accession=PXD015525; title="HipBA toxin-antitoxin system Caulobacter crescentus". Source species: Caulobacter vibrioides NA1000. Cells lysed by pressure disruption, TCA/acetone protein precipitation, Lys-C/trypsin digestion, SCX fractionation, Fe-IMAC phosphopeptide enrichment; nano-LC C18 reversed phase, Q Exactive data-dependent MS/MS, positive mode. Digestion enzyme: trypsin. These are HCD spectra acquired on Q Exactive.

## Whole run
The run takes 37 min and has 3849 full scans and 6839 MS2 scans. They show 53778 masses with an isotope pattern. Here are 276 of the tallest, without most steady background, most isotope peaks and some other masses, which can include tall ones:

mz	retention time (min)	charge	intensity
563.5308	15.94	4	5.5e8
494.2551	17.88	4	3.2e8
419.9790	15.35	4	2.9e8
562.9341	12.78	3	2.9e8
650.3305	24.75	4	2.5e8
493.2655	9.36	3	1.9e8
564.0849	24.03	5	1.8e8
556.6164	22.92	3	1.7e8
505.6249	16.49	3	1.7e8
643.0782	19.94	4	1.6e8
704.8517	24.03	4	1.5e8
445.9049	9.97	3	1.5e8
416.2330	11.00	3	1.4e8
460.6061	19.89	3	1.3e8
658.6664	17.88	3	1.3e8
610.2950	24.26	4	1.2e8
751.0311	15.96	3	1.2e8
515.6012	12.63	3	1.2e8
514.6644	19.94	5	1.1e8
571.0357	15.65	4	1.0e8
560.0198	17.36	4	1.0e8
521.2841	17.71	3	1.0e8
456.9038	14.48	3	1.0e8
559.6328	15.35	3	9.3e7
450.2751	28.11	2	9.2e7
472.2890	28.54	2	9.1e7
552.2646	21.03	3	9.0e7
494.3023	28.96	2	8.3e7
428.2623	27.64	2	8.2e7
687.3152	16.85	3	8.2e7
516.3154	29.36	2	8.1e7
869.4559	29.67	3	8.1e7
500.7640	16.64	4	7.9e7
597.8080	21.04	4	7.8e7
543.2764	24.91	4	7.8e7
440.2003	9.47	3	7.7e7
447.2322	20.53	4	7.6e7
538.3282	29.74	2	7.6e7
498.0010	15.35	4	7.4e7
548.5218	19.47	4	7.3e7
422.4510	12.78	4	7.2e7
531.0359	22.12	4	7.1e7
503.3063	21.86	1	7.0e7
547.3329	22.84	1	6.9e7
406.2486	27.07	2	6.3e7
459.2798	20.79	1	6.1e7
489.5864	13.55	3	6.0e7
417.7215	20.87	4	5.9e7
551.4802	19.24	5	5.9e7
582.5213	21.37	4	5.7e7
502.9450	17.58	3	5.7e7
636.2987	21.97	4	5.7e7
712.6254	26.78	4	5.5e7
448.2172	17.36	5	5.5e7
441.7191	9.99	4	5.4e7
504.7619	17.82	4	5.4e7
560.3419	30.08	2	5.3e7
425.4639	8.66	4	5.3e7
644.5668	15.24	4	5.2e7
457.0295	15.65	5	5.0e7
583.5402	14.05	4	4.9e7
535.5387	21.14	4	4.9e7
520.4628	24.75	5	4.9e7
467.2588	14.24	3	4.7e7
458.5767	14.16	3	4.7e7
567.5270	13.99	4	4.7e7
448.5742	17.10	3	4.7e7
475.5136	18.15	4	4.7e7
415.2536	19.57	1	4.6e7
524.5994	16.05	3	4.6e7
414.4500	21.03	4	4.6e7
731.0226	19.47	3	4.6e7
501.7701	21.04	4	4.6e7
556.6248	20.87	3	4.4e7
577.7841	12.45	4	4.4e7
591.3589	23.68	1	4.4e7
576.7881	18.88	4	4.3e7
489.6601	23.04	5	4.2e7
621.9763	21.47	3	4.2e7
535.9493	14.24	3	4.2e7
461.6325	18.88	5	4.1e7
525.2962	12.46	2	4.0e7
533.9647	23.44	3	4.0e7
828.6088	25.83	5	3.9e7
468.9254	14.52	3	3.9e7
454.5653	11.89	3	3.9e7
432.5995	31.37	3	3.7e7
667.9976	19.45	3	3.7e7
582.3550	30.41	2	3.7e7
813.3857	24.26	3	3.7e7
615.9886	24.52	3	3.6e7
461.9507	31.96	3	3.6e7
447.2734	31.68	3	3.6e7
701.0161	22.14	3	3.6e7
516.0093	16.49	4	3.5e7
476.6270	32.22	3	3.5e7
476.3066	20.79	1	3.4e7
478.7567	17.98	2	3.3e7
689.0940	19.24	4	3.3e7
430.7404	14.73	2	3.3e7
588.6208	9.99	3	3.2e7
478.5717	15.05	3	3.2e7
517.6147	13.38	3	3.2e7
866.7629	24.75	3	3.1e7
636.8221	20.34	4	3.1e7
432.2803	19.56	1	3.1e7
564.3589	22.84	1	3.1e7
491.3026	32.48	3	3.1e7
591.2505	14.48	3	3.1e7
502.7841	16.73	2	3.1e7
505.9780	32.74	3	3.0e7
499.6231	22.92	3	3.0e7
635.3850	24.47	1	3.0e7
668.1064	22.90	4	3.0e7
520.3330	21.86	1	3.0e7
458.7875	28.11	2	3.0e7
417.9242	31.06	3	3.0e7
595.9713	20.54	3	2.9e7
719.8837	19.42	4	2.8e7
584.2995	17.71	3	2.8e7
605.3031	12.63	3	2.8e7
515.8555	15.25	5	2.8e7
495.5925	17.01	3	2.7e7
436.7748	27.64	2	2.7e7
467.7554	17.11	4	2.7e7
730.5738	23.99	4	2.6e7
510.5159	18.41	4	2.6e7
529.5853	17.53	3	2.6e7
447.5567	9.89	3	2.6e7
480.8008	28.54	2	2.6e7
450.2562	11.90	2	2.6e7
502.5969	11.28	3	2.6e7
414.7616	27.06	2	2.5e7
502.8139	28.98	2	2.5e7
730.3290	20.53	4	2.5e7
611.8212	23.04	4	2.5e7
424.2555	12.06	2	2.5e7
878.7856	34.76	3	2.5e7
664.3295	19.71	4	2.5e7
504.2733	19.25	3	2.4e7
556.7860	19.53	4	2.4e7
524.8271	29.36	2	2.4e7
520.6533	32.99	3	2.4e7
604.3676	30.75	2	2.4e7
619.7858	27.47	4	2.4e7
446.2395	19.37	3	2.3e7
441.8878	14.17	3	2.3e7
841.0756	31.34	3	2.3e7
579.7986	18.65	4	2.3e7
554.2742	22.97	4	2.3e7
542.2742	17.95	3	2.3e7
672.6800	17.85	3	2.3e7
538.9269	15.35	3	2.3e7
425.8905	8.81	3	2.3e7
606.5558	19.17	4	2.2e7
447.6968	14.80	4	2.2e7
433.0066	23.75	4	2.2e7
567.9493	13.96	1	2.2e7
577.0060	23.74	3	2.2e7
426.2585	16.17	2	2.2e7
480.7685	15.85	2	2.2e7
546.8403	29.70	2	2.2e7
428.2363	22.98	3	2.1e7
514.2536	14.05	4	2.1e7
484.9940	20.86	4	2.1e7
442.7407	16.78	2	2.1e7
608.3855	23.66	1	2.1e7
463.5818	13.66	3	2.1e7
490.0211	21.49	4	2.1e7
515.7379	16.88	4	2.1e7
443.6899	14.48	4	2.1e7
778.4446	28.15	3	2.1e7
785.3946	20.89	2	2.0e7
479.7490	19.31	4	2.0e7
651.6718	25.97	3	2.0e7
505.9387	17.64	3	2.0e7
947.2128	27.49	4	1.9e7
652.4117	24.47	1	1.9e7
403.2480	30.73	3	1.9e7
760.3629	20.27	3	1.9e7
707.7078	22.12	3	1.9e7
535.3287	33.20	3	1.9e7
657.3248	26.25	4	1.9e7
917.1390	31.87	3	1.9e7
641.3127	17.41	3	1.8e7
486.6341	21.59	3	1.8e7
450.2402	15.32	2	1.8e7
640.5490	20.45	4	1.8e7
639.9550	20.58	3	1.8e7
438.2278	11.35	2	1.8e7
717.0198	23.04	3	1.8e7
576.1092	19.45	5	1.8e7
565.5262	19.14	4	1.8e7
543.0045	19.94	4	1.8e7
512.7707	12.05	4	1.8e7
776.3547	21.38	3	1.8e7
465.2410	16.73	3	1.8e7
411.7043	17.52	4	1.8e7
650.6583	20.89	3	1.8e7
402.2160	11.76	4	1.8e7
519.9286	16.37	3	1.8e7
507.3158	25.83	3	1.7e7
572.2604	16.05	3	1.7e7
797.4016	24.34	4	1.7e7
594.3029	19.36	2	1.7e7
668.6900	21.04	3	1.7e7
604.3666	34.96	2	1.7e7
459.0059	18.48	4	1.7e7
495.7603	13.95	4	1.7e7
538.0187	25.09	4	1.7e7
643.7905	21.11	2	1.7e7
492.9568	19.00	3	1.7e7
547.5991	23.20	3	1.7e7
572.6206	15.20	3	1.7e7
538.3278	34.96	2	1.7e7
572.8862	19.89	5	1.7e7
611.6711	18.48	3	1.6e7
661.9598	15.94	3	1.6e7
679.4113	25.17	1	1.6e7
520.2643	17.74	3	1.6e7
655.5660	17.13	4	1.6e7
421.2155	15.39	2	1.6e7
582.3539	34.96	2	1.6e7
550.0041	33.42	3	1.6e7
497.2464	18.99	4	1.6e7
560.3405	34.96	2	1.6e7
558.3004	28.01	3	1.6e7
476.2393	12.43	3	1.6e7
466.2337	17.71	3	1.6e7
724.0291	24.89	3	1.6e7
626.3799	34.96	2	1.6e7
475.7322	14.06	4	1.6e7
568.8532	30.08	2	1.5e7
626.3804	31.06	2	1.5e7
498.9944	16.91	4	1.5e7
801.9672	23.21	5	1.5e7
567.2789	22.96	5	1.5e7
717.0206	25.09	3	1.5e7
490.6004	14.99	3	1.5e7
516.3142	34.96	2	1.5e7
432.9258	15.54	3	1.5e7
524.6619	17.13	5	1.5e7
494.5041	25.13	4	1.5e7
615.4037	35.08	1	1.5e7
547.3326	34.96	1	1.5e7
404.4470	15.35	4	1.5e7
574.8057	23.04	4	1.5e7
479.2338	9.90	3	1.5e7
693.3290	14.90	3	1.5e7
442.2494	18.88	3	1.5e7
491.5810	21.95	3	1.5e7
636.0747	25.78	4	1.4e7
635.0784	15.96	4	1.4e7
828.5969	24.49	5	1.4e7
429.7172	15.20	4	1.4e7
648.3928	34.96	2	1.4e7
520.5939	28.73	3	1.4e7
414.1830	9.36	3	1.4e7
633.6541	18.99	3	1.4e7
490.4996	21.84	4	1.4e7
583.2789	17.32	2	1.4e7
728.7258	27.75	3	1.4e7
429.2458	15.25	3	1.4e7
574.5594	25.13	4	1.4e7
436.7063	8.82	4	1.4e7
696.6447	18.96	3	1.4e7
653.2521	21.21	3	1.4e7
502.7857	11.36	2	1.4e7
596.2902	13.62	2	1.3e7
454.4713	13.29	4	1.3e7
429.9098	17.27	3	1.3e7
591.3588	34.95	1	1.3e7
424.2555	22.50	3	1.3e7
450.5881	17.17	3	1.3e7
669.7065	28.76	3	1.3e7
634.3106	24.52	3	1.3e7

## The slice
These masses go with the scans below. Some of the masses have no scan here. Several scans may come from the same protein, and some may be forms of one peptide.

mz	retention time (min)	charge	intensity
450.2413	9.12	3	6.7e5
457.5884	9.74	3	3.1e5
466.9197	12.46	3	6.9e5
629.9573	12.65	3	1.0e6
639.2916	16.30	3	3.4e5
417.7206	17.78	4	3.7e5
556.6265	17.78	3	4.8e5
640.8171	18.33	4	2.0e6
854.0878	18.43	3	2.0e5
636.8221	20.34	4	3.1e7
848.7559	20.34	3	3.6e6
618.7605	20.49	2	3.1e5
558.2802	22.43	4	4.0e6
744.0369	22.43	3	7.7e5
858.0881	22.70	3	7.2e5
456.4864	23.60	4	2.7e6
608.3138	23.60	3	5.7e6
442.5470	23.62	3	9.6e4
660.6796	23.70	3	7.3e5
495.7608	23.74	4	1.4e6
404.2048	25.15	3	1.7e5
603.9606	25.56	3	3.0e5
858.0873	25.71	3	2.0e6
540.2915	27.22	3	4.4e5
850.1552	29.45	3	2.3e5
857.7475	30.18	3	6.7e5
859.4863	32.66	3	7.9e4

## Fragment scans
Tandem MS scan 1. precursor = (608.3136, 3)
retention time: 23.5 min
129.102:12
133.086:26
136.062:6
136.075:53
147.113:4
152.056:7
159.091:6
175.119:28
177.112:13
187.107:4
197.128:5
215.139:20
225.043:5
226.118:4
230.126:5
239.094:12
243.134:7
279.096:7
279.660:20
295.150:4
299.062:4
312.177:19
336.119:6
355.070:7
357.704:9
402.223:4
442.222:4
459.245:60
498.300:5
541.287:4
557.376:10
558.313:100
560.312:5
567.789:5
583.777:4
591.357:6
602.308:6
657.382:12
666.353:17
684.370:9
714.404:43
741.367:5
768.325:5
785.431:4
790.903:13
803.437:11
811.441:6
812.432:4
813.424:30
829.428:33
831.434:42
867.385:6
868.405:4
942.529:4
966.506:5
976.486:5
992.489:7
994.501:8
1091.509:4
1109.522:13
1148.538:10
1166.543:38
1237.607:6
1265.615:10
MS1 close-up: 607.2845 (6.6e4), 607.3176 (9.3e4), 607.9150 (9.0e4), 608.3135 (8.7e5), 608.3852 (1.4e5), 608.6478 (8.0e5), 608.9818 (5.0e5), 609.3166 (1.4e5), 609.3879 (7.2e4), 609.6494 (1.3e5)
Fragment annotation: 175.119 (y1 +R), 312.177 (y2 +H), 459.245 (y3 +F), 230.126 (y3^2+), 558.313 (y4 +V), 279.660 (y4^2+), 657.382 (y5 +V), 714.404 (y6 +G), 357.704 (y6^2+), 829.428 (y7 +D), 992.489 (y8 +Y), 741.367 (y12^2+), 790.903 (y13^2+ +V), 243.134 (b2 +EL), 498.300 (b4 +VR), 684.370 (b6 +EG), 831.434 (b7 +F), 994.501 (b8 +Y), 1109.522 (b9 +D), 1166.543 (b10 +G), 583.777 (b10^2+), 1265.615 (b11 +V), 295.150 (y2-17), 442.222 (y3-17), 541.287 (y4-17), 666.353 (b6-18), 813.424 (b7-18), 976.486 (b8-18), 1091.509 (b9-18), 1148.538 (b10-18), 215.139 (a2), 803.437 (a7), 966.506 (a8), 602.308 (precursor-18^3+), 279.096 (int(YD)), 336.119 (int(YDG)), 136.075 (immonium Y)
Sequences that fit:
1. ELVREGFYDGVVFHR, 0.99

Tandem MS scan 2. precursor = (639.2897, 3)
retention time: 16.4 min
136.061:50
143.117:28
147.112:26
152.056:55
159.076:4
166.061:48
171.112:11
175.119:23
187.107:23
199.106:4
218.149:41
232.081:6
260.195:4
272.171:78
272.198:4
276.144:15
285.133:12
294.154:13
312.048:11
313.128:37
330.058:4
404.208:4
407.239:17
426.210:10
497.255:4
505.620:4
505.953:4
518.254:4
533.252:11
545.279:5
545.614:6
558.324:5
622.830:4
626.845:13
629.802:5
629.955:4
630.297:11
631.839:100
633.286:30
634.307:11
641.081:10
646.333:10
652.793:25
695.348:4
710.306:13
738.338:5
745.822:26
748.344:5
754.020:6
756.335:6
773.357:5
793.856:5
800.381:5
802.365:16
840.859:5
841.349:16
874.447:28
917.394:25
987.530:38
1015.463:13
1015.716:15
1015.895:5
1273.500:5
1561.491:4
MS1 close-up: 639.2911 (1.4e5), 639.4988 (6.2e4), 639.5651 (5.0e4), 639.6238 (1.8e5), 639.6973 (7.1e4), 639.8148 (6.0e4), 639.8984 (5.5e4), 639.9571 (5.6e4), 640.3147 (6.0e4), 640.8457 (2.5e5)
Fragment annotation: 147.112 (y1 +K), 218.149 (y2 +A), 518.254 (y5 +QGD), 633.286 (y6 +D), 652.793 (y13^2+), 710.306 (y14^2+ +D), 745.822 (y15^2+ +A), 802.365 (y16^2+ +L), 166.061 (b1 +[Formyl]-H), 313.128 (b2 +F), 426.210 (b3 +L), 793.856 (y16-17^2+), 841.349 (b16-17^2+), 285.133 (a2)
Sequences that fit:
1. [Formyl]-HFLADGGTENGRDQGDAK, 0.85
2. none of these, 0.15

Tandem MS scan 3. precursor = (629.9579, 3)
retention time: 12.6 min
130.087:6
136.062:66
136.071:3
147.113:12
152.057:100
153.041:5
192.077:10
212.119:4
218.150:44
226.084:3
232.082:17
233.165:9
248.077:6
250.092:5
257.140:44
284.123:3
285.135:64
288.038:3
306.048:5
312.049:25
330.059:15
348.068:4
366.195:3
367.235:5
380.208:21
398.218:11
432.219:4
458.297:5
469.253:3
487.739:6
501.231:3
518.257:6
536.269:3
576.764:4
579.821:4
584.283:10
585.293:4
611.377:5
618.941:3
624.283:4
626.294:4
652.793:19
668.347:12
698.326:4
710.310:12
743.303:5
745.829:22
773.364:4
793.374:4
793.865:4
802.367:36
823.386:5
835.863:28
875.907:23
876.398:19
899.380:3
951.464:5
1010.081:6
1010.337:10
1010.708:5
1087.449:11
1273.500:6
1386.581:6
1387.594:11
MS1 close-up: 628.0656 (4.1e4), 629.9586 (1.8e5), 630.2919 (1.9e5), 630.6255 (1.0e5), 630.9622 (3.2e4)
Relative to scan 2, this peptide measures about 28.00 Da lighter. Shared peaks include that scan's y1, y2, y5, y13^2+, y14^2+, y15^2+ and y16^2+. Moved by the same mass: scan 2's b2 to 285.135, b3 to 398.218.
Fragment annotation: 147.113 (y1 +K), 218.150 (y2 +A), 518.257 (y5 +QGD), 624.283 (y12^2+), 652.793 (y13^2+ +G), 710.310 (y14^2+ +D), 745.829 (y15^2+ +A), 802.367 (y16^2+ +L), 875.907 (y17^2+ +F), 285.135 (b2 +HF), 398.218 (b3 +L), 469.253 (b4 +A), 584.283 (b5 +D), 698.326 (b7 +GG), 835.863 (b16^2+), 130.087 (y1-17), 501.231 (y5-17), 793.374 (y16-18^2+), 793.865 (y16-17^2+), 380.208 (b3-18), 257.140 (a2)
Sequences that fit:
1. HFLADGGTENGRDQGDAK, 0.99

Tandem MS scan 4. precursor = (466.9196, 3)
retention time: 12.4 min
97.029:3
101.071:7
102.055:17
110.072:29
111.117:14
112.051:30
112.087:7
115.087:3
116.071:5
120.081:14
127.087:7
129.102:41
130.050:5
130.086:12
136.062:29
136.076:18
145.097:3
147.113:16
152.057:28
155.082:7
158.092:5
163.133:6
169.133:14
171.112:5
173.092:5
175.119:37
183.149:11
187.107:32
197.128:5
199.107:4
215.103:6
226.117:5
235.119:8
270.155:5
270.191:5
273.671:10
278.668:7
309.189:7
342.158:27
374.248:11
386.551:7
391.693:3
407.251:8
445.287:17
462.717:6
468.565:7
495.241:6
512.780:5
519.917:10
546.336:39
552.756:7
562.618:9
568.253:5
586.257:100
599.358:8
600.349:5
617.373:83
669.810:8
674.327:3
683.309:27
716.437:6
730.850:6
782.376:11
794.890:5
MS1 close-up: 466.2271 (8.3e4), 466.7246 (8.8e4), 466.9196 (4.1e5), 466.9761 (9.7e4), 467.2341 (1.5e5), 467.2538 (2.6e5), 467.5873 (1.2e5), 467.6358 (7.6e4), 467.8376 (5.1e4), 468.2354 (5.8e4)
Fragment annotation: 175.119 (y1 +R), 374.248 (y3 +AK), 445.287 (y4 +A), 546.336 (y5 +T), 273.671 (y5^2+), 617.373 (y6 +A), 309.189 (y6^2+), 716.437 (y7 +V), 407.251 (y8^2+ +P), 586.257 (b5), 683.309 (b6 +P), 342.158 (b6^2+), 782.376 (b7 +V), 391.693 (b7^2+), 158.092 (y1-17), 599.358 (y6-18), 600.349 (y6-17), 145.097 (int(AT-28)), 155.082 (int(AT-18)), 169.133 (int(PV-28)), 171.112 (int(VA)), 173.092 (int(AT)), 197.128 (int(PV)), 101.071 (immonium Q), 112.087 (immonium R-17)
Sequences that fit:
1. [Formyl]-RQASDPVATAAKR, 0.55
2. RQAS[Formyl]DPVATAAKR, 0.05
3. none of these, 0.40
Same sequence; the site is what is uncertain.

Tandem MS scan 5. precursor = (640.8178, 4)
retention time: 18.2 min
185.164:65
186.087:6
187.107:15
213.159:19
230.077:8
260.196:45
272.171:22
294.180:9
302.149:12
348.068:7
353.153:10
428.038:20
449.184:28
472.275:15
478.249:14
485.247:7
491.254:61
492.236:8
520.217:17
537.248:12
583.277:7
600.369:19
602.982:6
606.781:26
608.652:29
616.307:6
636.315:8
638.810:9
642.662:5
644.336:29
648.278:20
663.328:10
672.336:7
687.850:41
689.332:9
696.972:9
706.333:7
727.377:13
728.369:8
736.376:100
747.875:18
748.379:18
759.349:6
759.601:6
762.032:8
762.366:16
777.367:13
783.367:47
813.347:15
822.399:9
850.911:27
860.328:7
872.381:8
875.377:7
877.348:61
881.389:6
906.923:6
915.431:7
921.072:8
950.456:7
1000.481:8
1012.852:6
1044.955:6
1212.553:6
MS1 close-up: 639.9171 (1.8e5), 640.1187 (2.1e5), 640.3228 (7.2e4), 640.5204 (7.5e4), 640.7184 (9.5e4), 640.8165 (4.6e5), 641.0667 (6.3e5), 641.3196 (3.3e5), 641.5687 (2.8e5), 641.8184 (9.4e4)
Fragment annotation: 260.196 (y2 +LK), 472.275 (y4 +PD), 600.369 (y5 +K), 644.336 (y13^2+), 687.850 (y14^2+ +S), 736.376 (y15^2+ +P), 491.254 (y15^3+), 822.399 (y17^2+ +GD), 850.911 (y18^2+ +G), 950.456 (y20^2+ +AQ), 783.367 (y24^3+), 213.159 (b2 +VI), 727.377 (y15-18^2+), 185.164 (a2), 636.315 (precursor-18^4+), 186.087 (int(QG)), 230.077 (int(GGD)), 302.149 (int(PGF)), 449.184 (int(PGFM[Oxidation])), 520.217 (int(PGFM[Oxidation]A)), 648.278 (int(PGFM[Oxidation]AQ))
Sequences that fit:
1. VIPGFM[Oxidation]AQGGDPSGTGRGGSDKPDLK, 0.90

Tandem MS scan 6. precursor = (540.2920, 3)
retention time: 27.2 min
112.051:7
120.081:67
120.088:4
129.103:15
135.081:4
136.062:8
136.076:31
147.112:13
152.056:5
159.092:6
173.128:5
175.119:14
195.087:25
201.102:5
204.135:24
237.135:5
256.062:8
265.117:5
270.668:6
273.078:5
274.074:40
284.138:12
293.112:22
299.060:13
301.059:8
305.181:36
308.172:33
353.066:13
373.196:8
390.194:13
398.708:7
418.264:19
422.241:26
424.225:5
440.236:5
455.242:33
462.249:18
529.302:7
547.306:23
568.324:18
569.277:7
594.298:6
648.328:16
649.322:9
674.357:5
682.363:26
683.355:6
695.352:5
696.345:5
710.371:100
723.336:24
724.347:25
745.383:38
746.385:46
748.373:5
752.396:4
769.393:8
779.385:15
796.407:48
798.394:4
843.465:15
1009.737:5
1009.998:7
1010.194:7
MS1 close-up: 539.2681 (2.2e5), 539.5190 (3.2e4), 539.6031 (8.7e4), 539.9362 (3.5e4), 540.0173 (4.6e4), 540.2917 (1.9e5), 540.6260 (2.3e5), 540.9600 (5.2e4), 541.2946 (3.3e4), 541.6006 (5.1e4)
Fragment annotation: 147.112 (y1 +K), 204.135 (y2 +G), 305.181 (y3 +T), 418.264 (y4 +L), 547.306 (y5 +E), 710.371 (y6 +Y), 195.087 (b2 +GH), 308.172 (b3 +I), 455.242 (b4 +F), 568.324 (b5 +L), 682.363 (b6 +N), 796.407 (b7 +N), 398.708 (b7^2+), 129.103 (y1-18), 529.302 (y5-18), 779.385 (b7-17), 390.194 (b7-17^2+), 265.117 (int(YE-28)), 293.112 (int(YE)), 120.081 (immonium F), 136.076 (immonium Y)
Sequences that fit:
1. GHIFLNNIYELTGK, 0.99
Likely co-fragmented peptide: HVGVSNEFPWGVMR/3 at m/z 538.93, with 175.119 (y1), 237.135 (b2), 462.249 (y4), 594.298 (b6), 648.328 (y5), 723.336 (b7), 745.383 (y6)

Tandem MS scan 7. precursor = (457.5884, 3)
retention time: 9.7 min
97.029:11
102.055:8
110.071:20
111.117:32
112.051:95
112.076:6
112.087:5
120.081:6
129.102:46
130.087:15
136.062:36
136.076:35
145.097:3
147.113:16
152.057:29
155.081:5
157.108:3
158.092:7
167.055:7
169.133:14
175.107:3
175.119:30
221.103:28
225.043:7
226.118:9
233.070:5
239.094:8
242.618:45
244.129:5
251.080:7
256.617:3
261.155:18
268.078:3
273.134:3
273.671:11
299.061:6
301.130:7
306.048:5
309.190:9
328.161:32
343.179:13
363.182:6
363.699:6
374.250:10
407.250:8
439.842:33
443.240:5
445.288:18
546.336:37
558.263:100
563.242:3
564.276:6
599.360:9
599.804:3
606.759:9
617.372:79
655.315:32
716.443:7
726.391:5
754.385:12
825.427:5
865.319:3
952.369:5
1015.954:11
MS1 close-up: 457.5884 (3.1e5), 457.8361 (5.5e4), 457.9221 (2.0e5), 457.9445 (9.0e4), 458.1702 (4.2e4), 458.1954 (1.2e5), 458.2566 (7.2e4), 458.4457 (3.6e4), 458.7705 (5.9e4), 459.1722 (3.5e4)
Fragment annotation: 175.119 (y1 +R), 374.250 (y3 +AK), 445.288 (y4 +A), 546.336 (y5 +T), 273.671 (y5^2+), 617.372 (y6 +A), 309.190 (y6^2+), 716.443 (y7 +V), 407.250 (y8^2+ +P), 443.240 (b4), 558.263 (b5 +D), 655.315 (b6 +P), 328.161 (b6^2+), 754.385 (b7 +V), 825.427 (b8 +A), 157.108 (y1-18), 158.092 (y1-17), 599.360 (y6-18), 726.391 (a7), 226.118 (int(ATA-18)), 244.129 (int(ATA)), 112.087 (immonium R-17)
Sequences that fit:
1. RQASDPVATAAKR, 0.99

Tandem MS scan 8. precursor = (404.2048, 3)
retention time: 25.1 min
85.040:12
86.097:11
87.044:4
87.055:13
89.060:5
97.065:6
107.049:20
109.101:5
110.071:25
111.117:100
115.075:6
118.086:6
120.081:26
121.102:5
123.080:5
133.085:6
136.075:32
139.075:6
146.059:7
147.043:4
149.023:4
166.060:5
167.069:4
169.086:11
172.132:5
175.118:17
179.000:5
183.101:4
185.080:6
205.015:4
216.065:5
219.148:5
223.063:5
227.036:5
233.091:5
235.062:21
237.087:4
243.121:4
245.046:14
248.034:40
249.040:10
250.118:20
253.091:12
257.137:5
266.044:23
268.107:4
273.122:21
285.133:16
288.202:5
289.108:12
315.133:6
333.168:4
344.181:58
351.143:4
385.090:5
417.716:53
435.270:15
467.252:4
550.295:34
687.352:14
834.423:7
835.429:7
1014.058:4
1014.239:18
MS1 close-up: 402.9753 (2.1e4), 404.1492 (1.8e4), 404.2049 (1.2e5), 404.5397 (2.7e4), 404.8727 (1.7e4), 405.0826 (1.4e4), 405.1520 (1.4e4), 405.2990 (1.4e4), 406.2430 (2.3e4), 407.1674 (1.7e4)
Fragment annotation: 175.118 (y1 +R), 288.202 (y2 +L), 435.270 (y3 +F), 550.295 (y4 +D), 687.352 (y5 +H), 344.181 (y5^2+), 834.423 (y6 +F), 417.716 (y6^2+), 467.252 (y7^2+ +V), 87.055 (a1), 250.118 (a2), 253.091 (int(HD)), 257.137 (int(FH-28)), 285.133 (int(FH)), 86.097 (immonium L/I), 110.071 (immonium H), 120.081 (immonium F), 136.075 (immonium Y), 835.429 (y6 13C)
Sequences that fit:
1. NYVFHDFLR, 0.99

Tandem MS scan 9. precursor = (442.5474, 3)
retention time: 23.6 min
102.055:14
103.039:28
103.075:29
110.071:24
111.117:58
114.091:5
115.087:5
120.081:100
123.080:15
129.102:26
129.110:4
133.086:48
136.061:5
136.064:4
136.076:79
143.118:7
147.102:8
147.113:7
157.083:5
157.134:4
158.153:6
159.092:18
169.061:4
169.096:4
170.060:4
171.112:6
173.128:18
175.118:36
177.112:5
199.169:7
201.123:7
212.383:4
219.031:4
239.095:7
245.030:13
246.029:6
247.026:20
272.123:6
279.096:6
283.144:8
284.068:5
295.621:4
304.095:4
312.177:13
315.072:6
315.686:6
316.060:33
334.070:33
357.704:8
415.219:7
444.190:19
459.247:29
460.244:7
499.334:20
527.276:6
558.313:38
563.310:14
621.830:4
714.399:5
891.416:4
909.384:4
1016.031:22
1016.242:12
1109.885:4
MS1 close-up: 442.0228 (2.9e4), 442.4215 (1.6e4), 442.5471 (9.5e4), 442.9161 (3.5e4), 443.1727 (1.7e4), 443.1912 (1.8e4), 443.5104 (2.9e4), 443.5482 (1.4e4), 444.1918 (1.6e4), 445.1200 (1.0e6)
Relative to scan 1, the neutral mass is about 497.30 Da lighter. Shared peaks include scan 1's y1, y2, y3, y4, y6 and y6^2+.
Fragment annotation: 175.118 (y1 +R), 312.177 (y2 +H), 459.247 (y3 +F), 558.313 (y4 +V), 714.399 (y6 +GV), 357.704 (y6^2+), 415.219 (y7^2+ +D), 169.061 (b2-18), 102.055 (a1), 272.123 (int(DGV)), 110.071 (immonium H), 120.081 (immonium F), 136.076 (immonium Y)
Sequences that fit:
1. EGFYDGVVFHR, 0.99

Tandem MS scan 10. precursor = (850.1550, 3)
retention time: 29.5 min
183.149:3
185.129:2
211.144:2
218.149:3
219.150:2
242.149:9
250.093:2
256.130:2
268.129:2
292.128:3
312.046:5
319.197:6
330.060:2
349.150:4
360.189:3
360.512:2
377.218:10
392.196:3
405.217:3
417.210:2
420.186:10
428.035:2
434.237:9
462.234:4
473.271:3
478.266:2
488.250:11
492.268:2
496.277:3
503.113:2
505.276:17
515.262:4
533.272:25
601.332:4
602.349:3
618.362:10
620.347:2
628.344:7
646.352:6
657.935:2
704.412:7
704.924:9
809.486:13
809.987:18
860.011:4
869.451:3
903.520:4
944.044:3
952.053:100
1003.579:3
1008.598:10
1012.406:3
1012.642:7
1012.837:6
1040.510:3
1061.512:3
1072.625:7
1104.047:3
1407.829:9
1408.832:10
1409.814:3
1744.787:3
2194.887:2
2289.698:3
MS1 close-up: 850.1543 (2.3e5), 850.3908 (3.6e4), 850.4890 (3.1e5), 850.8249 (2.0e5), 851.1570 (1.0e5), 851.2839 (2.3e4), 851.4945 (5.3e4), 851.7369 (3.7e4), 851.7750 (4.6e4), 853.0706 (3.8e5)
Fragment annotation: 218.149 (y2 +AK), 319.197 (y3 +T), 1407.829 (y14), 704.412 (y14^2+), 809.486 (y16^2+ +PL), 860.011 (y17^2+ +T), 903.520 (y18^2+ +S), 952.053 (y19^2+ +P), 1008.598 (y20^2+ +L), 1072.625 (y22^2+ +GA), 185.129 (b2 +IA), 242.149 (b3 +G), 405.217 (b4 +Y), 462.234 (b5 +G), 533.272 (b6 +A), 646.352 (b7 +L), 515.262 (b6-18), 628.344 (b7-18), 377.218 (a4), 434.237 (a5), 505.276 (a6), 618.362 (a7), 183.149 (int(LP-28)), 211.144 (int(LP)), 292.128 (int(AGY)), 349.150 (int(AGYG)), 496.277 (int(PSTPL)), 809.987 (y16^2+ 13C), 1408.832 (y14 13C)
Sequences that fit:
1. IAGYGALPSTPLPEVPRAVGGILTAK, 0.90

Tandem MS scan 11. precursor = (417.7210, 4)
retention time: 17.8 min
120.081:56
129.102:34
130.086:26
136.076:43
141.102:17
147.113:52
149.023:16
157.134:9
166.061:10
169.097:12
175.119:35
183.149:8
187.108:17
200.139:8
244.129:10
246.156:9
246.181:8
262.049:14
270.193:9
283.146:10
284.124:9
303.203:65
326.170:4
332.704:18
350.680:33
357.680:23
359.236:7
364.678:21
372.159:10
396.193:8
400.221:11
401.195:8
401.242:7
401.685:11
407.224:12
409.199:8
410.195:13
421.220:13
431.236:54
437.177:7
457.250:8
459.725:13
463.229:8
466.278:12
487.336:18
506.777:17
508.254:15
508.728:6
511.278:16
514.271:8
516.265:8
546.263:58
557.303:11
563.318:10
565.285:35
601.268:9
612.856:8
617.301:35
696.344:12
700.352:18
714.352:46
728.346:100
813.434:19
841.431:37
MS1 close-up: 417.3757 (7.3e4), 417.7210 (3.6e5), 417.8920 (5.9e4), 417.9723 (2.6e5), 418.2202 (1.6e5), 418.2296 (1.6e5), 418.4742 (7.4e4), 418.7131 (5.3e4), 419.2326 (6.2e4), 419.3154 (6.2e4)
Fragment annotation: 175.119 (y1 +R), 246.156 (y2 +A), 431.236 (y4 +GQ), 546.263 (y5 +D), 617.301 (y6 +A), 714.352 (y7 +P), 357.680 (y7^2+), 409.199 (b3 +RHD), 565.285 (b5 +VG), 283.146 (b5^2+), 728.346 (b6 +Y), 364.678 (b6^2+), 841.431 (b7 +I), 421.220 (b7^2+), 696.344 (y7-18), 700.352 (a6), 813.434 (a7), 141.102 (int(PA-28)), 169.097 (int(PA)), 284.124 (int(PAD)), 136.076 (immonium Y)
Sequences that fit:
1. RHDVGYILPADGQAR, 0.99

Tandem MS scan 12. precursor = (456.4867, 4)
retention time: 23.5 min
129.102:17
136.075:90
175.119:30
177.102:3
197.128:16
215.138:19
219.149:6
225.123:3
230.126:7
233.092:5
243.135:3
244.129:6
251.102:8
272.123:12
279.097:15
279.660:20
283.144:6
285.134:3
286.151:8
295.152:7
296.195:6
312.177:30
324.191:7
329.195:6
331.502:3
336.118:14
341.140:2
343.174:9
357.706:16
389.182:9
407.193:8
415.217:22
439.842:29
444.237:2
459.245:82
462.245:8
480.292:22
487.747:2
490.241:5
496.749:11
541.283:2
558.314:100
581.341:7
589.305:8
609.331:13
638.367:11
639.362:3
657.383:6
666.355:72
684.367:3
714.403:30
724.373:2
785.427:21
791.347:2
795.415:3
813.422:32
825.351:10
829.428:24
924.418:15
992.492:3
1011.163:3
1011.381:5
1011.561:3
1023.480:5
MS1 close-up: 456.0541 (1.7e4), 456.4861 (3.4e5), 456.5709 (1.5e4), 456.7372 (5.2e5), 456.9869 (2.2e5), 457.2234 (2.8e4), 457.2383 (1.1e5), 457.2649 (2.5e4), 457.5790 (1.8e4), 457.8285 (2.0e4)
Same neutral mass as scan 1, at another charge and at about the same time. Recurring here: scan 1's y3^2+, y4, y4^2+, y5, y6, y6^2+, y7 and y8.
Fragment annotation: 175.119 (y1 +R), 312.177 (y2 +H), 459.245 (y3 +F), 230.126 (y3^2+), 558.314 (y4 +V), 279.660 (y4^2+), 657.383 (y5 +V), 329.195 (y5^2+), 714.403 (y6 +G), 357.706 (y6^2+), 829.428 (y7 +D), 415.217 (y7^2+), 992.492 (y8 +Y), 496.749 (y8^2+), 331.502 (y8^3+), 243.135 (b2 +EL), 684.367 (b6), 295.152 (y2-17), 541.283 (y4-17), 487.747 (y8-18^2+), 225.123 (b2-18), 324.191 (b3-18), 480.292 (b4-18), 609.331 (b5-18), 666.355 (b6-18), 813.422 (b7-18), 215.138 (a2), 251.102 (int(YD-28)), 272.123 (int(DGV)), 279.097 (int(YD)), 285.134 (int(FH)), 286.151 (int(RE)), 336.118 (int(YDG)), 343.174 (int(REG)), 490.241 (int(REGF)), 136.075 (immonium Y)
Sequences that fit:
1. ELVREGFYDGVVFHR, 0.99

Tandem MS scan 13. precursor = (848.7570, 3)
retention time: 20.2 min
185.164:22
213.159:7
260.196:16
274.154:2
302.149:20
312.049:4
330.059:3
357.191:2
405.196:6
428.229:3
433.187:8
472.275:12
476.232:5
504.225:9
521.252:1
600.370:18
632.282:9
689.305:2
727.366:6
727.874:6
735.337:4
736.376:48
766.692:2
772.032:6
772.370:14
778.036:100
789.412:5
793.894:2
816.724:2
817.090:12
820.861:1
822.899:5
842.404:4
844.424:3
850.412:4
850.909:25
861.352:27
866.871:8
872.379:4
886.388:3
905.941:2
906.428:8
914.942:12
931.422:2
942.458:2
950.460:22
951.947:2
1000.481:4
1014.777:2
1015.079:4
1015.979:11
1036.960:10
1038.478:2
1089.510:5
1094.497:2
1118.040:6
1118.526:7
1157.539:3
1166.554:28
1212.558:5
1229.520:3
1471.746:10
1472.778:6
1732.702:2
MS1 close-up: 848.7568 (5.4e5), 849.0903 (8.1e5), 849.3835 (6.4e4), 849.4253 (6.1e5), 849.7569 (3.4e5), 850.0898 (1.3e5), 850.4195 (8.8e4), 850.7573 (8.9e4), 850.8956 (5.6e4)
Against scan 5, the neutral mass is about 15.99 Da lighter. The peaks in common include that scan's b2, y2, y4, y5, y15^2+, y18^2+ and y20^2+. Shifted by that mass, divided by the ion's charge: scan 5's y24^3+ to 778.036.
Fragment annotation: 260.196 (y2 +LK), 472.275 (y4 +PD), 600.370 (y5 +K), 1471.746 (y15), 736.376 (y15^2+), 793.894 (y16^2+ +D), 850.909 (y18^2+ +GG), 914.942 (y19^2+ +Q), 950.460 (y20^2+ +A), 1015.979 (y21^2+ +M), 1089.510 (y22^2+ +F), 1166.554 (y24^2+ +PG), 778.036 (y24^3+), 213.159 (b2 +VI), 727.366 (y15-18^2+), 842.404 (y18-17^2+), 905.941 (y19-18^2+), 1157.539 (y24-18^2+), 906.428 (b20-18^2+), 185.164 (a2), 302.149 (int(PGF)), 433.187 (int(PGFM)), 504.225 (int(PGFMA)), 632.282 (int(PGFMAQ)), 727.874 (y15-18^2+ 13C)
Sequences that fit:
1. VIPGFMAQGGDPSGTGRGGSDKPDLK, 0.90

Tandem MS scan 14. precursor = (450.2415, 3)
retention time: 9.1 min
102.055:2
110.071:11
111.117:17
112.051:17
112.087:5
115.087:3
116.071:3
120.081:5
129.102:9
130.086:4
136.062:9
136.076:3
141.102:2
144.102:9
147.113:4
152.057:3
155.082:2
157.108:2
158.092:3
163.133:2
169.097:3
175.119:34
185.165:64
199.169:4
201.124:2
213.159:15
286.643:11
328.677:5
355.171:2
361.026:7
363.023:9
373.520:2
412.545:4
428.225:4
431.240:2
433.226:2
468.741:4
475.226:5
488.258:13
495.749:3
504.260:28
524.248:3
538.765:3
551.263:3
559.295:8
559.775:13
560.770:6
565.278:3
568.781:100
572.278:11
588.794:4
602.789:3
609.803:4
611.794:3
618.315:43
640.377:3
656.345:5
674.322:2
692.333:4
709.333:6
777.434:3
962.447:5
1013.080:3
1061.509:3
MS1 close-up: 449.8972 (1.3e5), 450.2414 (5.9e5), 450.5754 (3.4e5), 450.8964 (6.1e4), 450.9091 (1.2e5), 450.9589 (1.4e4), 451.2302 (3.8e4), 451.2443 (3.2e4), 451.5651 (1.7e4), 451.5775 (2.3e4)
Fragment annotation: 175.119 (y1 +R), 475.226 (y4 +NAD), 572.278 (y5 +P), 286.643 (y5^2+), 709.333 (y6 +H), 355.171 (y6^2+), 433.226 (y7^2+ +R), 468.741 (y8^2+ +A), 504.260 (y9^2+ +A), 568.781 (y10^2+ +E), 618.315 (y11^2+ +V), 412.545 (y11^3+), 213.159 (b2 +IV), 640.377 (b6), 777.434 (b7 +H), 157.108 (y1-18), 158.092 (y1-17), 495.749 (y9-17^2+), 559.775 (y10-18^2+), 609.803 (y11-17^2+), 185.165 (a2), 428.225 (int(EAAR)), 102.055 (immonium E), 110.071 (immonium H), 112.087 (immonium R-17)
Sequences that fit:
1. IVEAARHPNADR, 0.99

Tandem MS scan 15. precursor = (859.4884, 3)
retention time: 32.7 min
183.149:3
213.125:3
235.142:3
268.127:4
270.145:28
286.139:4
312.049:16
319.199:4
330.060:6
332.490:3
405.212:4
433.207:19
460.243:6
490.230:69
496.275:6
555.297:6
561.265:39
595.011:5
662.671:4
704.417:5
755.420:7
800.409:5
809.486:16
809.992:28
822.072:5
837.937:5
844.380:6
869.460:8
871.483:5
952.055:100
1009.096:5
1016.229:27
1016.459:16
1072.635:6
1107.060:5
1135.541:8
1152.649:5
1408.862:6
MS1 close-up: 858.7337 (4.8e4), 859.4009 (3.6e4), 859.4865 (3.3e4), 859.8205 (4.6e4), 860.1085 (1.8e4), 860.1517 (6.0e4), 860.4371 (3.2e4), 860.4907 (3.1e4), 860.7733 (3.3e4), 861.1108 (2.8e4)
Fragment annotation: 319.199 (y3 +TAK), 704.417 (y14^2+), 809.486 (y16^2+ +PL), 952.055 (y19^2+ +PST), 1072.635 (y22^2+ +GAL), 213.125 (b2 +[Formyl]-IA), 270.145 (b3 +G), 433.207 (b4 +Y), 490.230 (b5 +G), 561.265 (b6 +A), 405.212 (a4), 268.127 (int(PST-18)), 286.139 (int(PST)), 496.275 (int(PSTPL)), 809.992 (y16^2+ 13C)
Sequences that fit:
1. [Formyl]-IAGYGALPSTPLPEVPRAVGGILTAK, 0.40
2. none of these, 0.60

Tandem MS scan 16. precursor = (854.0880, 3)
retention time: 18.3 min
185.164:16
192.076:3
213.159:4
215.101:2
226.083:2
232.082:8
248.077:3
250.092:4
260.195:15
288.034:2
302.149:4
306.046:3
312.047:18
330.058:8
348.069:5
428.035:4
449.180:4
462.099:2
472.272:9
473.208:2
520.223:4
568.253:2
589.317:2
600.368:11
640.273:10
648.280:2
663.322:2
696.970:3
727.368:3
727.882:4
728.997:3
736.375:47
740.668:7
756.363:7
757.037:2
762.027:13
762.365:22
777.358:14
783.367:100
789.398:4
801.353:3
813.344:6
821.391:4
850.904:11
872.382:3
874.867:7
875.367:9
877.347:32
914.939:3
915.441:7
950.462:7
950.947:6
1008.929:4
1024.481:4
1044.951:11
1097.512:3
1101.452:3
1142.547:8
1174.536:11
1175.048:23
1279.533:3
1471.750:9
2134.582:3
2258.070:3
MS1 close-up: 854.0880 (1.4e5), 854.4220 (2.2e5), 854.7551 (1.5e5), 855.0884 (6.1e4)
The same neutral mass as scan 5, at another charge and at about the same time. The peaks in common include scan 5's b2, y2, y4, y5, y15^2+, y18^2+, y20^2+ and y24^3+.
Fragment annotation: 260.195 (y2 +LK), 472.272 (y4 +PD), 600.368 (y5 +K), 1471.750 (y15), 736.375 (y15^2+), 850.904 (y18^2+ +GGD), 914.939 (y19^2+ +Q), 950.462 (y20^2+ +A), 1097.512 (y22^2+ +FM[Oxidation]), 1174.536 (y24^2+ +PG), 783.367 (y24^3+), 213.159 (b2 +VI), 727.368 (y15-18^2+), 1142.547 (y24-64^2+), 185.164 (a2), 302.149 (int(PGF)), 449.180 (int(PGFM[Oxidation])), 520.223 (int(PGFM[Oxidation]A)), 648.280 (int(PGFM[Oxidation]AQ)), 915.441 (y19^2+ 13C), 1175.048 (y24^2+ 13C)
Sequences that fit:
1. VIPGFM[Oxidation]AQGGDPSGTGRGGSDKPDLK, 0.90

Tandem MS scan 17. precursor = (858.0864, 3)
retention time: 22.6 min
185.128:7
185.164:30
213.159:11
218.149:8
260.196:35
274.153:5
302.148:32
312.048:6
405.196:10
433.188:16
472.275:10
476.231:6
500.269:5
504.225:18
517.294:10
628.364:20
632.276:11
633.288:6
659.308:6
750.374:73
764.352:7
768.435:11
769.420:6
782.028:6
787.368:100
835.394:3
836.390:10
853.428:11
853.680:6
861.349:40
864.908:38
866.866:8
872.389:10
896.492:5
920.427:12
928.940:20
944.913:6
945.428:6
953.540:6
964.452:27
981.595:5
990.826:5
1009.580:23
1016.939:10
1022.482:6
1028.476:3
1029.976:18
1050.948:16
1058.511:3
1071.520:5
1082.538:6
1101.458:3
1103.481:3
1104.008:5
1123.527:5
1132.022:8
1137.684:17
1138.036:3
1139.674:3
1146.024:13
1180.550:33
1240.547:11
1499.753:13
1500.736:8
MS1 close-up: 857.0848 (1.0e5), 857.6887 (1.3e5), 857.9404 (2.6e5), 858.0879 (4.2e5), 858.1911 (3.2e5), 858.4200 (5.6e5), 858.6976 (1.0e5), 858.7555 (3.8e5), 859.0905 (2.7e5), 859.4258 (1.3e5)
Fragment annotation: 260.196 (y2 +LK), 472.275 (y4 +PD), 628.364 (y5 +K[Formyl]), 1499.753 (y15), 750.374 (y15^2+), 836.390 (y17^2+ +GD), 864.908 (y18^2+ +G), 928.940 (y19^2+ +Q), 964.452 (y20^2+ +A), 1029.976 (y21^2+ +M), 1132.022 (y23^2+ +GF), 1180.550 (y24^2+ +P), 787.368 (y24^3+), 213.159 (b2 +VI), 920.427 (y19-17^2+), 185.164 (a2), 302.148 (int(PGF)), 433.188 (int(PGFM)), 504.225 (int(PGFMA))
Sequences that fit:
1. VIPGFMAQGGDPSGTGRGGSDK[Formyl]PDLK, 0.30
2. none of these, 0.70

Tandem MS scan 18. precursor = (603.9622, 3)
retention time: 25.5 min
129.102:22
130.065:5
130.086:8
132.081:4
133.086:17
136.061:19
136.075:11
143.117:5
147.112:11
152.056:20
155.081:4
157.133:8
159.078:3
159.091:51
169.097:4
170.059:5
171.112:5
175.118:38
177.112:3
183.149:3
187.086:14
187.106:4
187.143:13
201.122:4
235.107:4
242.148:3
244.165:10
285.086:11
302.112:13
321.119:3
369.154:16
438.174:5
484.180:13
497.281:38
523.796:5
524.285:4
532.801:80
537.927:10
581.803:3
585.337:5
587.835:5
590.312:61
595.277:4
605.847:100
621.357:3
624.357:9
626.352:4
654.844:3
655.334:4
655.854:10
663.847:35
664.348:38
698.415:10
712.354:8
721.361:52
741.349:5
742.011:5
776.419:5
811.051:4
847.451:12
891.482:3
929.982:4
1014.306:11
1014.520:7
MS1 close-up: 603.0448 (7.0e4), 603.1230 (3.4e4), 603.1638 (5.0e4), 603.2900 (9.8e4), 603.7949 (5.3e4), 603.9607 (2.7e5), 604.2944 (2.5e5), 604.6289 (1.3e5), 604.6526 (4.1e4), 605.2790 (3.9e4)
Fragment annotation: 175.118 (y1 +R), 497.281 (y8^2+), 532.801 (y9^2+ +A), 590.312 (y10^2+ +D), 663.847 (y11^2+ +F), 721.361 (y12^2+ +D), 369.154 (b3 +[Gln->pyro-Glu]-QAW), 484.180 (b4 +D), 523.796 (y9-18^2+), 524.285 (y9-17^2+), 581.803 (y10-17^2+), 654.844 (y11-18^2+), 655.334 (y11-17^2+), 712.354 (y12-18^2+), 155.081 (a2), 169.097 (int(AP)), 201.122 (int(VT)), 302.112 (int(WD)), 159.091 (immonium W), 664.348 (y11^2+ 13C)
Sequences that fit:
1. [Gln->pyro-Glu]-QAWDFDAPVTHRLDR, 0.90

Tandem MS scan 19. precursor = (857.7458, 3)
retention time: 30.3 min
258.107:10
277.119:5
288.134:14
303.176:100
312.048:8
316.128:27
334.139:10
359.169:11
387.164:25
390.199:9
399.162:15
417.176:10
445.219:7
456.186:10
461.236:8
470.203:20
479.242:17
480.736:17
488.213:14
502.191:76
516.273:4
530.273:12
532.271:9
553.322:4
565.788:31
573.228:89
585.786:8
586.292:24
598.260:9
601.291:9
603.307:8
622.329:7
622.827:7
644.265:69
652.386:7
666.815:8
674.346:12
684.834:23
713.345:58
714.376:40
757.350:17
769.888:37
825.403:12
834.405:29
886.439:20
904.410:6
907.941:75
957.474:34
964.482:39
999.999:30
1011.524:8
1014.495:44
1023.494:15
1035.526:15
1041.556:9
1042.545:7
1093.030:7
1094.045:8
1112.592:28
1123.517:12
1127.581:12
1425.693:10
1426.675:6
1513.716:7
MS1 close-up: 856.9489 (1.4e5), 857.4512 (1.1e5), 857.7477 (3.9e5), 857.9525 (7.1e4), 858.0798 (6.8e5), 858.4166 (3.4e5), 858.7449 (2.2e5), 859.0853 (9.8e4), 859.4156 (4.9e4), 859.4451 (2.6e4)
Fragment annotation: 303.176 (y2 +QR), 586.292 (y5 +PAD), 886.439 (y8 +GDK), 1023.494 (y9 +H), 585.786 (y10^2+ +F), 684.834 (y12^2+ +PT), 1425.693 (y13 +G), 713.345 (y13^2+), 769.888 (y14^2+ +I), 834.405 (y15^2+ +E), 907.941 (y16^2+ +F), 964.482 (y17^2+ +L), 999.999 (y18^2+ +A), 1035.526 (y19^2+ +A), 1093.030 (y20^2+ +D), 316.128 (b3 +[Gln->pyro-Glu]-QGF), 387.164 (b4 +A), 502.191 (b5 +D), 573.228 (b6 +A), 644.265 (b7 +A), 757.350 (b8 +L), 904.410 (b9 +F), 825.403 (y15-18^2+), 288.134 (a3), 359.169 (a4), 258.107 (int(ADA)), 277.119 (int(FE)), 334.139 (int(FAD))
Sequences that fit:
1. [Gln->pyro-Glu]-QGFADAALFEIGPTFHGDKPADQR, 0.99
Likely co-fragmented peptide: SDPPGFPHQQAVALLGPWAAAAAGDK/3 at m/z 858.10, with 390.199 (y4), 461.236 (y5), 532.271 (y6), 603.307 (y7), 674.346 (y8), 957.474 (y10), 1014.495 (y11), 1127.581 (y12)

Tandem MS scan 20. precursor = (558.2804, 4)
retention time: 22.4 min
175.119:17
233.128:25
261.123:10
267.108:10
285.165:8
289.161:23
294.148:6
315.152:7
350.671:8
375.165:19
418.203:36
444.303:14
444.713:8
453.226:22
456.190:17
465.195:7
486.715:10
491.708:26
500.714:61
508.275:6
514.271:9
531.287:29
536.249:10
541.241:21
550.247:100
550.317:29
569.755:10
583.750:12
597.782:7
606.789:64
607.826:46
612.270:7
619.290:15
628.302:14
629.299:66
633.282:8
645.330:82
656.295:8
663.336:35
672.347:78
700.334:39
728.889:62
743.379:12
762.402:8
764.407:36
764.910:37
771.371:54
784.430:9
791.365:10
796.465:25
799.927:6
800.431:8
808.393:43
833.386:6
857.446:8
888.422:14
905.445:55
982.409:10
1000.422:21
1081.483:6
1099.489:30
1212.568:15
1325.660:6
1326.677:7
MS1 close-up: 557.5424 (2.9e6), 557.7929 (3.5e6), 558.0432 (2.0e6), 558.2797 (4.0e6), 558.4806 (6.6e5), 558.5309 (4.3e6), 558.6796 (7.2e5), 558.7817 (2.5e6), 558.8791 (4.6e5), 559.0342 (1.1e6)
Fragment annotation: 175.119 (y1 +R), 289.161 (y2 +N), 418.203 (y3 +E), 531.287 (y4 +I), 645.330 (y5 +N), 808.393 (y6 +Y), 905.445 (y7 +P), 453.226 (y7^2+), 267.108 (b2 +EH), 465.195 (b8^2+), 1000.422 (b9 +A), 500.714 (b9^2+), 1099.489 (b10 +V), 550.247 (b10^2+), 1212.568 (b11 +L), 606.789 (b11^2+), 1325.660 (b12 +L), 663.336 (b12^2+), 628.302 (y5-17), 791.365 (y6-17), 888.422 (y7-17), 444.713 (y7-17^2+), 456.190 (b8-18^2+), 982.409 (b9-18), 491.708 (b9-18^2+), 1081.483 (b10-18), 541.241 (b10-18^2+), 597.782 (b11-18^2+), 233.128 (int(PY-28)), 261.123 (int(PY)), 375.165 (int(PYN))
Sequences that fit:
1. EHYDRGNGAVLLPYNIENR, 0.99
Likely co-fragmented peptide: RQTQDAALEDNALEIDRLR/4 at m/z 557.54, with 285.165 (b2), 444.303 (y3), 514.271 (b4), 629.299 (b5), 700.334 (b6), 771.371 (b7)

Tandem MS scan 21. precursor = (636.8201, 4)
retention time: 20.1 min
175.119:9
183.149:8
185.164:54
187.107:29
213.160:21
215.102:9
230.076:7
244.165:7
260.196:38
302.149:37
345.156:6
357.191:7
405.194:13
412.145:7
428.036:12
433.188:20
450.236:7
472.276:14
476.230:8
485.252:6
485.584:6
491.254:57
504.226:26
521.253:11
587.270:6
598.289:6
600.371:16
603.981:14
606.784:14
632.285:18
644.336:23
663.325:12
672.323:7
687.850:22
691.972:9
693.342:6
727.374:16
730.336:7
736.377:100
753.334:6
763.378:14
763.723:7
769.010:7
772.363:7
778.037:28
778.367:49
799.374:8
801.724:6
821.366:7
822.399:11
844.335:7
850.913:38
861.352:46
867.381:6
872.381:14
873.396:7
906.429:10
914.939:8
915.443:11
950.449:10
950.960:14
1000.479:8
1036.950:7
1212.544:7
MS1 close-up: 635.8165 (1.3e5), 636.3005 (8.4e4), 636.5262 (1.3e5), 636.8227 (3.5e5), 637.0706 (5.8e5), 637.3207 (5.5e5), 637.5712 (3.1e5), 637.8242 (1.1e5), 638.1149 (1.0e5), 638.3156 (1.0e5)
The same neutral mass as scan 13, in a different charge state and at about the same time. Shared peaks include that scan's b2, y2, y4, y5, y15^2+, y18^2+, y19^2+ and y24^3+.
Fragment annotation: 260.196 (y2 +LK), 472.276 (y4 +PD), 600.371 (y5 +K), 644.336 (y13^2+), 687.850 (y14^2+ +S), 736.377 (y15^2+ +P), 491.254 (y15^3+), 822.399 (y17^2+ +GD), 850.913 (y18^2+ +G), 914.939 (y19^2+ +Q), 778.037 (y24^3+), 213.160 (b2 +VI), 727.374 (y15-18^2+), 906.429 (b20-18^2+), 185.164 (a2), 230.076 (int(GGD)), 302.149 (int(PGF)), 433.188 (int(PGFM)), 504.226 (int(PGFMA)), 632.285 (int(PGFMAQ)), 778.367 (y24^3+ 13C), 915.443 (y19^2+ 13C)
Sequences that fit:
1. VIPGFMAQGGDPSGTGRGGSDKPDLK, 0.90

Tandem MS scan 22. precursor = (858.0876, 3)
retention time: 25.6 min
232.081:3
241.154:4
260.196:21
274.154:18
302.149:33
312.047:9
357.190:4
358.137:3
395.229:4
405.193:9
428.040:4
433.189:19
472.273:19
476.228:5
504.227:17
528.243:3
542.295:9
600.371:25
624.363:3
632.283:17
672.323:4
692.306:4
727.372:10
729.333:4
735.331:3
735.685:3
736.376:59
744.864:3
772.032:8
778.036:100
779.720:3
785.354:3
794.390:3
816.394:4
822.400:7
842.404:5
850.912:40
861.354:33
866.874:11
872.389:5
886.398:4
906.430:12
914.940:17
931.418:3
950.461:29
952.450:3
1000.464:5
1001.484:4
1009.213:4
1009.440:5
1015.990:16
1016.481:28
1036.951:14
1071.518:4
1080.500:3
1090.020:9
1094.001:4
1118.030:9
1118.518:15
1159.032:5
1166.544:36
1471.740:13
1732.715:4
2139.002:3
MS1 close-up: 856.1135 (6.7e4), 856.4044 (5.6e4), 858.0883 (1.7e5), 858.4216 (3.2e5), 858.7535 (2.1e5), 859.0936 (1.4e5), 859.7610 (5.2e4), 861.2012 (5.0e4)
Fragment annotation: 260.196 (y2 +LK), 472.273 (y4 +PD), 600.371 (y5 +K), 1471.740 (y15), 736.376 (y15^2+), 822.400 (y17^2+ +GD), 850.912 (y18^2+ +G), 914.940 (y19^2+ +Q), 950.461 (y20^2+ +A), 1015.990 (y21^2+ +M), 1118.030 (y23^2+ +GF), 1166.544 (y24^2+ +P), 778.036 (y24^3+), 241.154 (b2 +[Formyl]-VI), 395.229 (b4 +PG), 542.295 (b5 +F), 727.372 (y15-18^2+), 842.404 (y18-17^2+), 906.430 (y19-17^2+), 1080.500 (y22-18^2+), 302.149 (int(PGF)), 358.137 (int(QGGD)), 433.189 (int(PGFM)), 504.227 (int(PGFMA)), 632.283 (int(PGFMAQ))
Sequences that fit:
1. [Formyl]-VIPGFMAQGGDPSGTGRGGSDKPDLK, 0.35
2. none of these, 0.65

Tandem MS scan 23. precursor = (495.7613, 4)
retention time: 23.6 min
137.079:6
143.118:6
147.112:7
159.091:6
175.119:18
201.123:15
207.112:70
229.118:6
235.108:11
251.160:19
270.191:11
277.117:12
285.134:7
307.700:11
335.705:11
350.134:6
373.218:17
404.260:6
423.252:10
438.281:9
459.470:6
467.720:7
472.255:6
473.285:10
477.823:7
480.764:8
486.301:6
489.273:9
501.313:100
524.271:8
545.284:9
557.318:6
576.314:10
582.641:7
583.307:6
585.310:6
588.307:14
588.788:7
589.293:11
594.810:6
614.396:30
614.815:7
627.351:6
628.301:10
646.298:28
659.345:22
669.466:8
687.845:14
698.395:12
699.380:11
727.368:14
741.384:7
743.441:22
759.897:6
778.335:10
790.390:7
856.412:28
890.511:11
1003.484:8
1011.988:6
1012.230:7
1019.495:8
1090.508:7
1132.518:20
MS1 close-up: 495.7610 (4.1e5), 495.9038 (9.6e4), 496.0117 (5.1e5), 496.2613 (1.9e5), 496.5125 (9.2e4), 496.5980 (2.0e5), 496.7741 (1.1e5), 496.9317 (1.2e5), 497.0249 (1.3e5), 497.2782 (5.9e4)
Fragment annotation: 147.112 (y1 +K), 404.260 (y3 +TR), 501.313 (y4 +P), 251.160 (y4^2+), 614.396 (y5 +L), 307.700 (y5^2+), 743.441 (y6 +E), 890.511 (y7 +F), 582.641 (y15^3+), 235.108 (b2 +AY), 350.134 (b3 +D), 1090.508 (b10), 207.112 (a2)
Sequences that fit:
1. AYDLARDGVEFELPTRK, 0.99

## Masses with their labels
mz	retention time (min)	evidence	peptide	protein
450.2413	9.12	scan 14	IVEAARHPNADR	pheT
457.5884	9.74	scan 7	RQASDPVATAAKR	rpsB
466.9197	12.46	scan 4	[Formyl]-RQASDPVATAAKR (uncertain)	rpsB, if the peptide is right
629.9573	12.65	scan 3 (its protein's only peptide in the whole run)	HFLADGGTENGRDQGDAK	celD (rests on one peptide)
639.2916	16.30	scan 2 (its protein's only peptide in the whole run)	[Formyl]-HFLADGGTENGRDQGDAK	celD (rests on one peptide)
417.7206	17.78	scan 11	RHDVGYILPADGQAR	Lipopolysaccharide biosynthesis protein (A0A0H3C6B7)
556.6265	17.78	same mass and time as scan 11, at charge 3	RHDVGYILPADGQAR	Lipopolysaccharide biosynthesis protein (A0A0H3C6B7)
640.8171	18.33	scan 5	VIPGFM[Oxidation]AQGGDPSGTGRGGSDKPDLK	Peptidyl-prolyl cis-trans isomerase (A0A0H3C7Y1)
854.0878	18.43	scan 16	VIPGFM[Oxidation]AQGGDPSGTGRGGSDKPDLK	Peptidyl-prolyl cis-trans isomerase (A0A0H3C7Y1)
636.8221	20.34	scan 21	VIPGFMAQGGDPSGTGRGGSDKPDLK	Peptidyl-prolyl cis-trans isomerase (A0A0H3C7Y1)
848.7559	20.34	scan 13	VIPGFMAQGGDPSGTGRGGSDKPDLK	Peptidyl-prolyl cis-trans isomerase (A0A0H3C7Y1)
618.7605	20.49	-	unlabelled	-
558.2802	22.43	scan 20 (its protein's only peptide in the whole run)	EHYDRGNGAVLLPYNIENR	GDP-mannose pyrophosphatase (A0A0H3CFI3) (rests on one peptide)
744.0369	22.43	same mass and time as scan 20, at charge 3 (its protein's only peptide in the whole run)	EHYDRGNGAVLLPYNIENR	GDP-mannose pyrophosphatase (A0A0H3CFI3) (rests on one peptide)
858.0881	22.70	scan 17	VIPGFMAQGGDPSGTGRGGSDK[Formyl]PDLK (only a guess)	Peptidyl-prolyl cis-trans isomerase (A0A0H3C7Y1), if the peptide is right
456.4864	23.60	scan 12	ELVREGFYDGVVFHR	Peptidyl-prolyl cis-trans isomerase (A0A0H3C7Y1)
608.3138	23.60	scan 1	ELVREGFYDGVVFHR	Peptidyl-prolyl cis-trans isomerase (A0A0H3C7Y1)
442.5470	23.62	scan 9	EGFYDGVVFHR	Peptidyl-prolyl cis-trans isomerase (A0A0H3C7Y1)
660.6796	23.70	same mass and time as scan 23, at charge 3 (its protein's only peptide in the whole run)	AYDLARDGVEFELPTRK	truB (rests on one peptide)
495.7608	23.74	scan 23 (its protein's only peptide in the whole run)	AYDLARDGVEFELPTRK	truB (rests on one peptide)
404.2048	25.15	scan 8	NYVFHDFLR	Lipopolysaccharide biosynthesis protein (A0A0H3C6B7)
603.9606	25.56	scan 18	[Gln->pyro-Glu]-QAWDFDAPVTHRLDR	Lipopolysaccharide biosynthesis protein (A0A0H3C6B7)
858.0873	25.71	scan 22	[Formyl]-VIPGFMAQGGDPSGTGRGGSDKPDLK (only a guess)	Peptidyl-prolyl cis-trans isomerase (A0A0H3C7Y1), if the peptide is right
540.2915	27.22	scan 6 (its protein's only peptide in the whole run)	GHIFLNNIYELTGK	Protein tyrosine phosphatase (A0A0H3CC46) (rests on one peptide)
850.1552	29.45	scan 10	IAGYGALPSTPLPEVPRAVGGILTAK	pheT
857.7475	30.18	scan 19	[Gln->pyro-Glu]-QGFADAALFEIGPTFHGDKPADQR	pheT
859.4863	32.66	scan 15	[Formyl]-IAGYGALPSTPLPEVPRAVGGILTAK (only a guess)	pheT, if the peptide is right

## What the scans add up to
- Scans 1, 5, 9, 12, 13, 16 and 21: 3 peptides of Peptidyl-prolyl cis-trans isomerase (CCNA_01655, A0A0H3C7Y1). These scans cover residues 36-76 of its 155 residues. Scans 17 and 22 may belong here too.
- Scans 8, 11 and 18: 3 peptides of Lipopolysaccharide biosynthesis protein (CCNA_00667, A0A0H3C6B7). These scans cover residues 110-124, 208-216 and 327-341 of its 394 residues.
- Scans 10, 14 and 19: 3 peptides of Phenylalanine--tRNA ligase beta subunit (pheT, Q9A9E5). These scans cover residues 50-61, 469-494 and 565-588 of its 799 residues. Scan 15 may belong here too.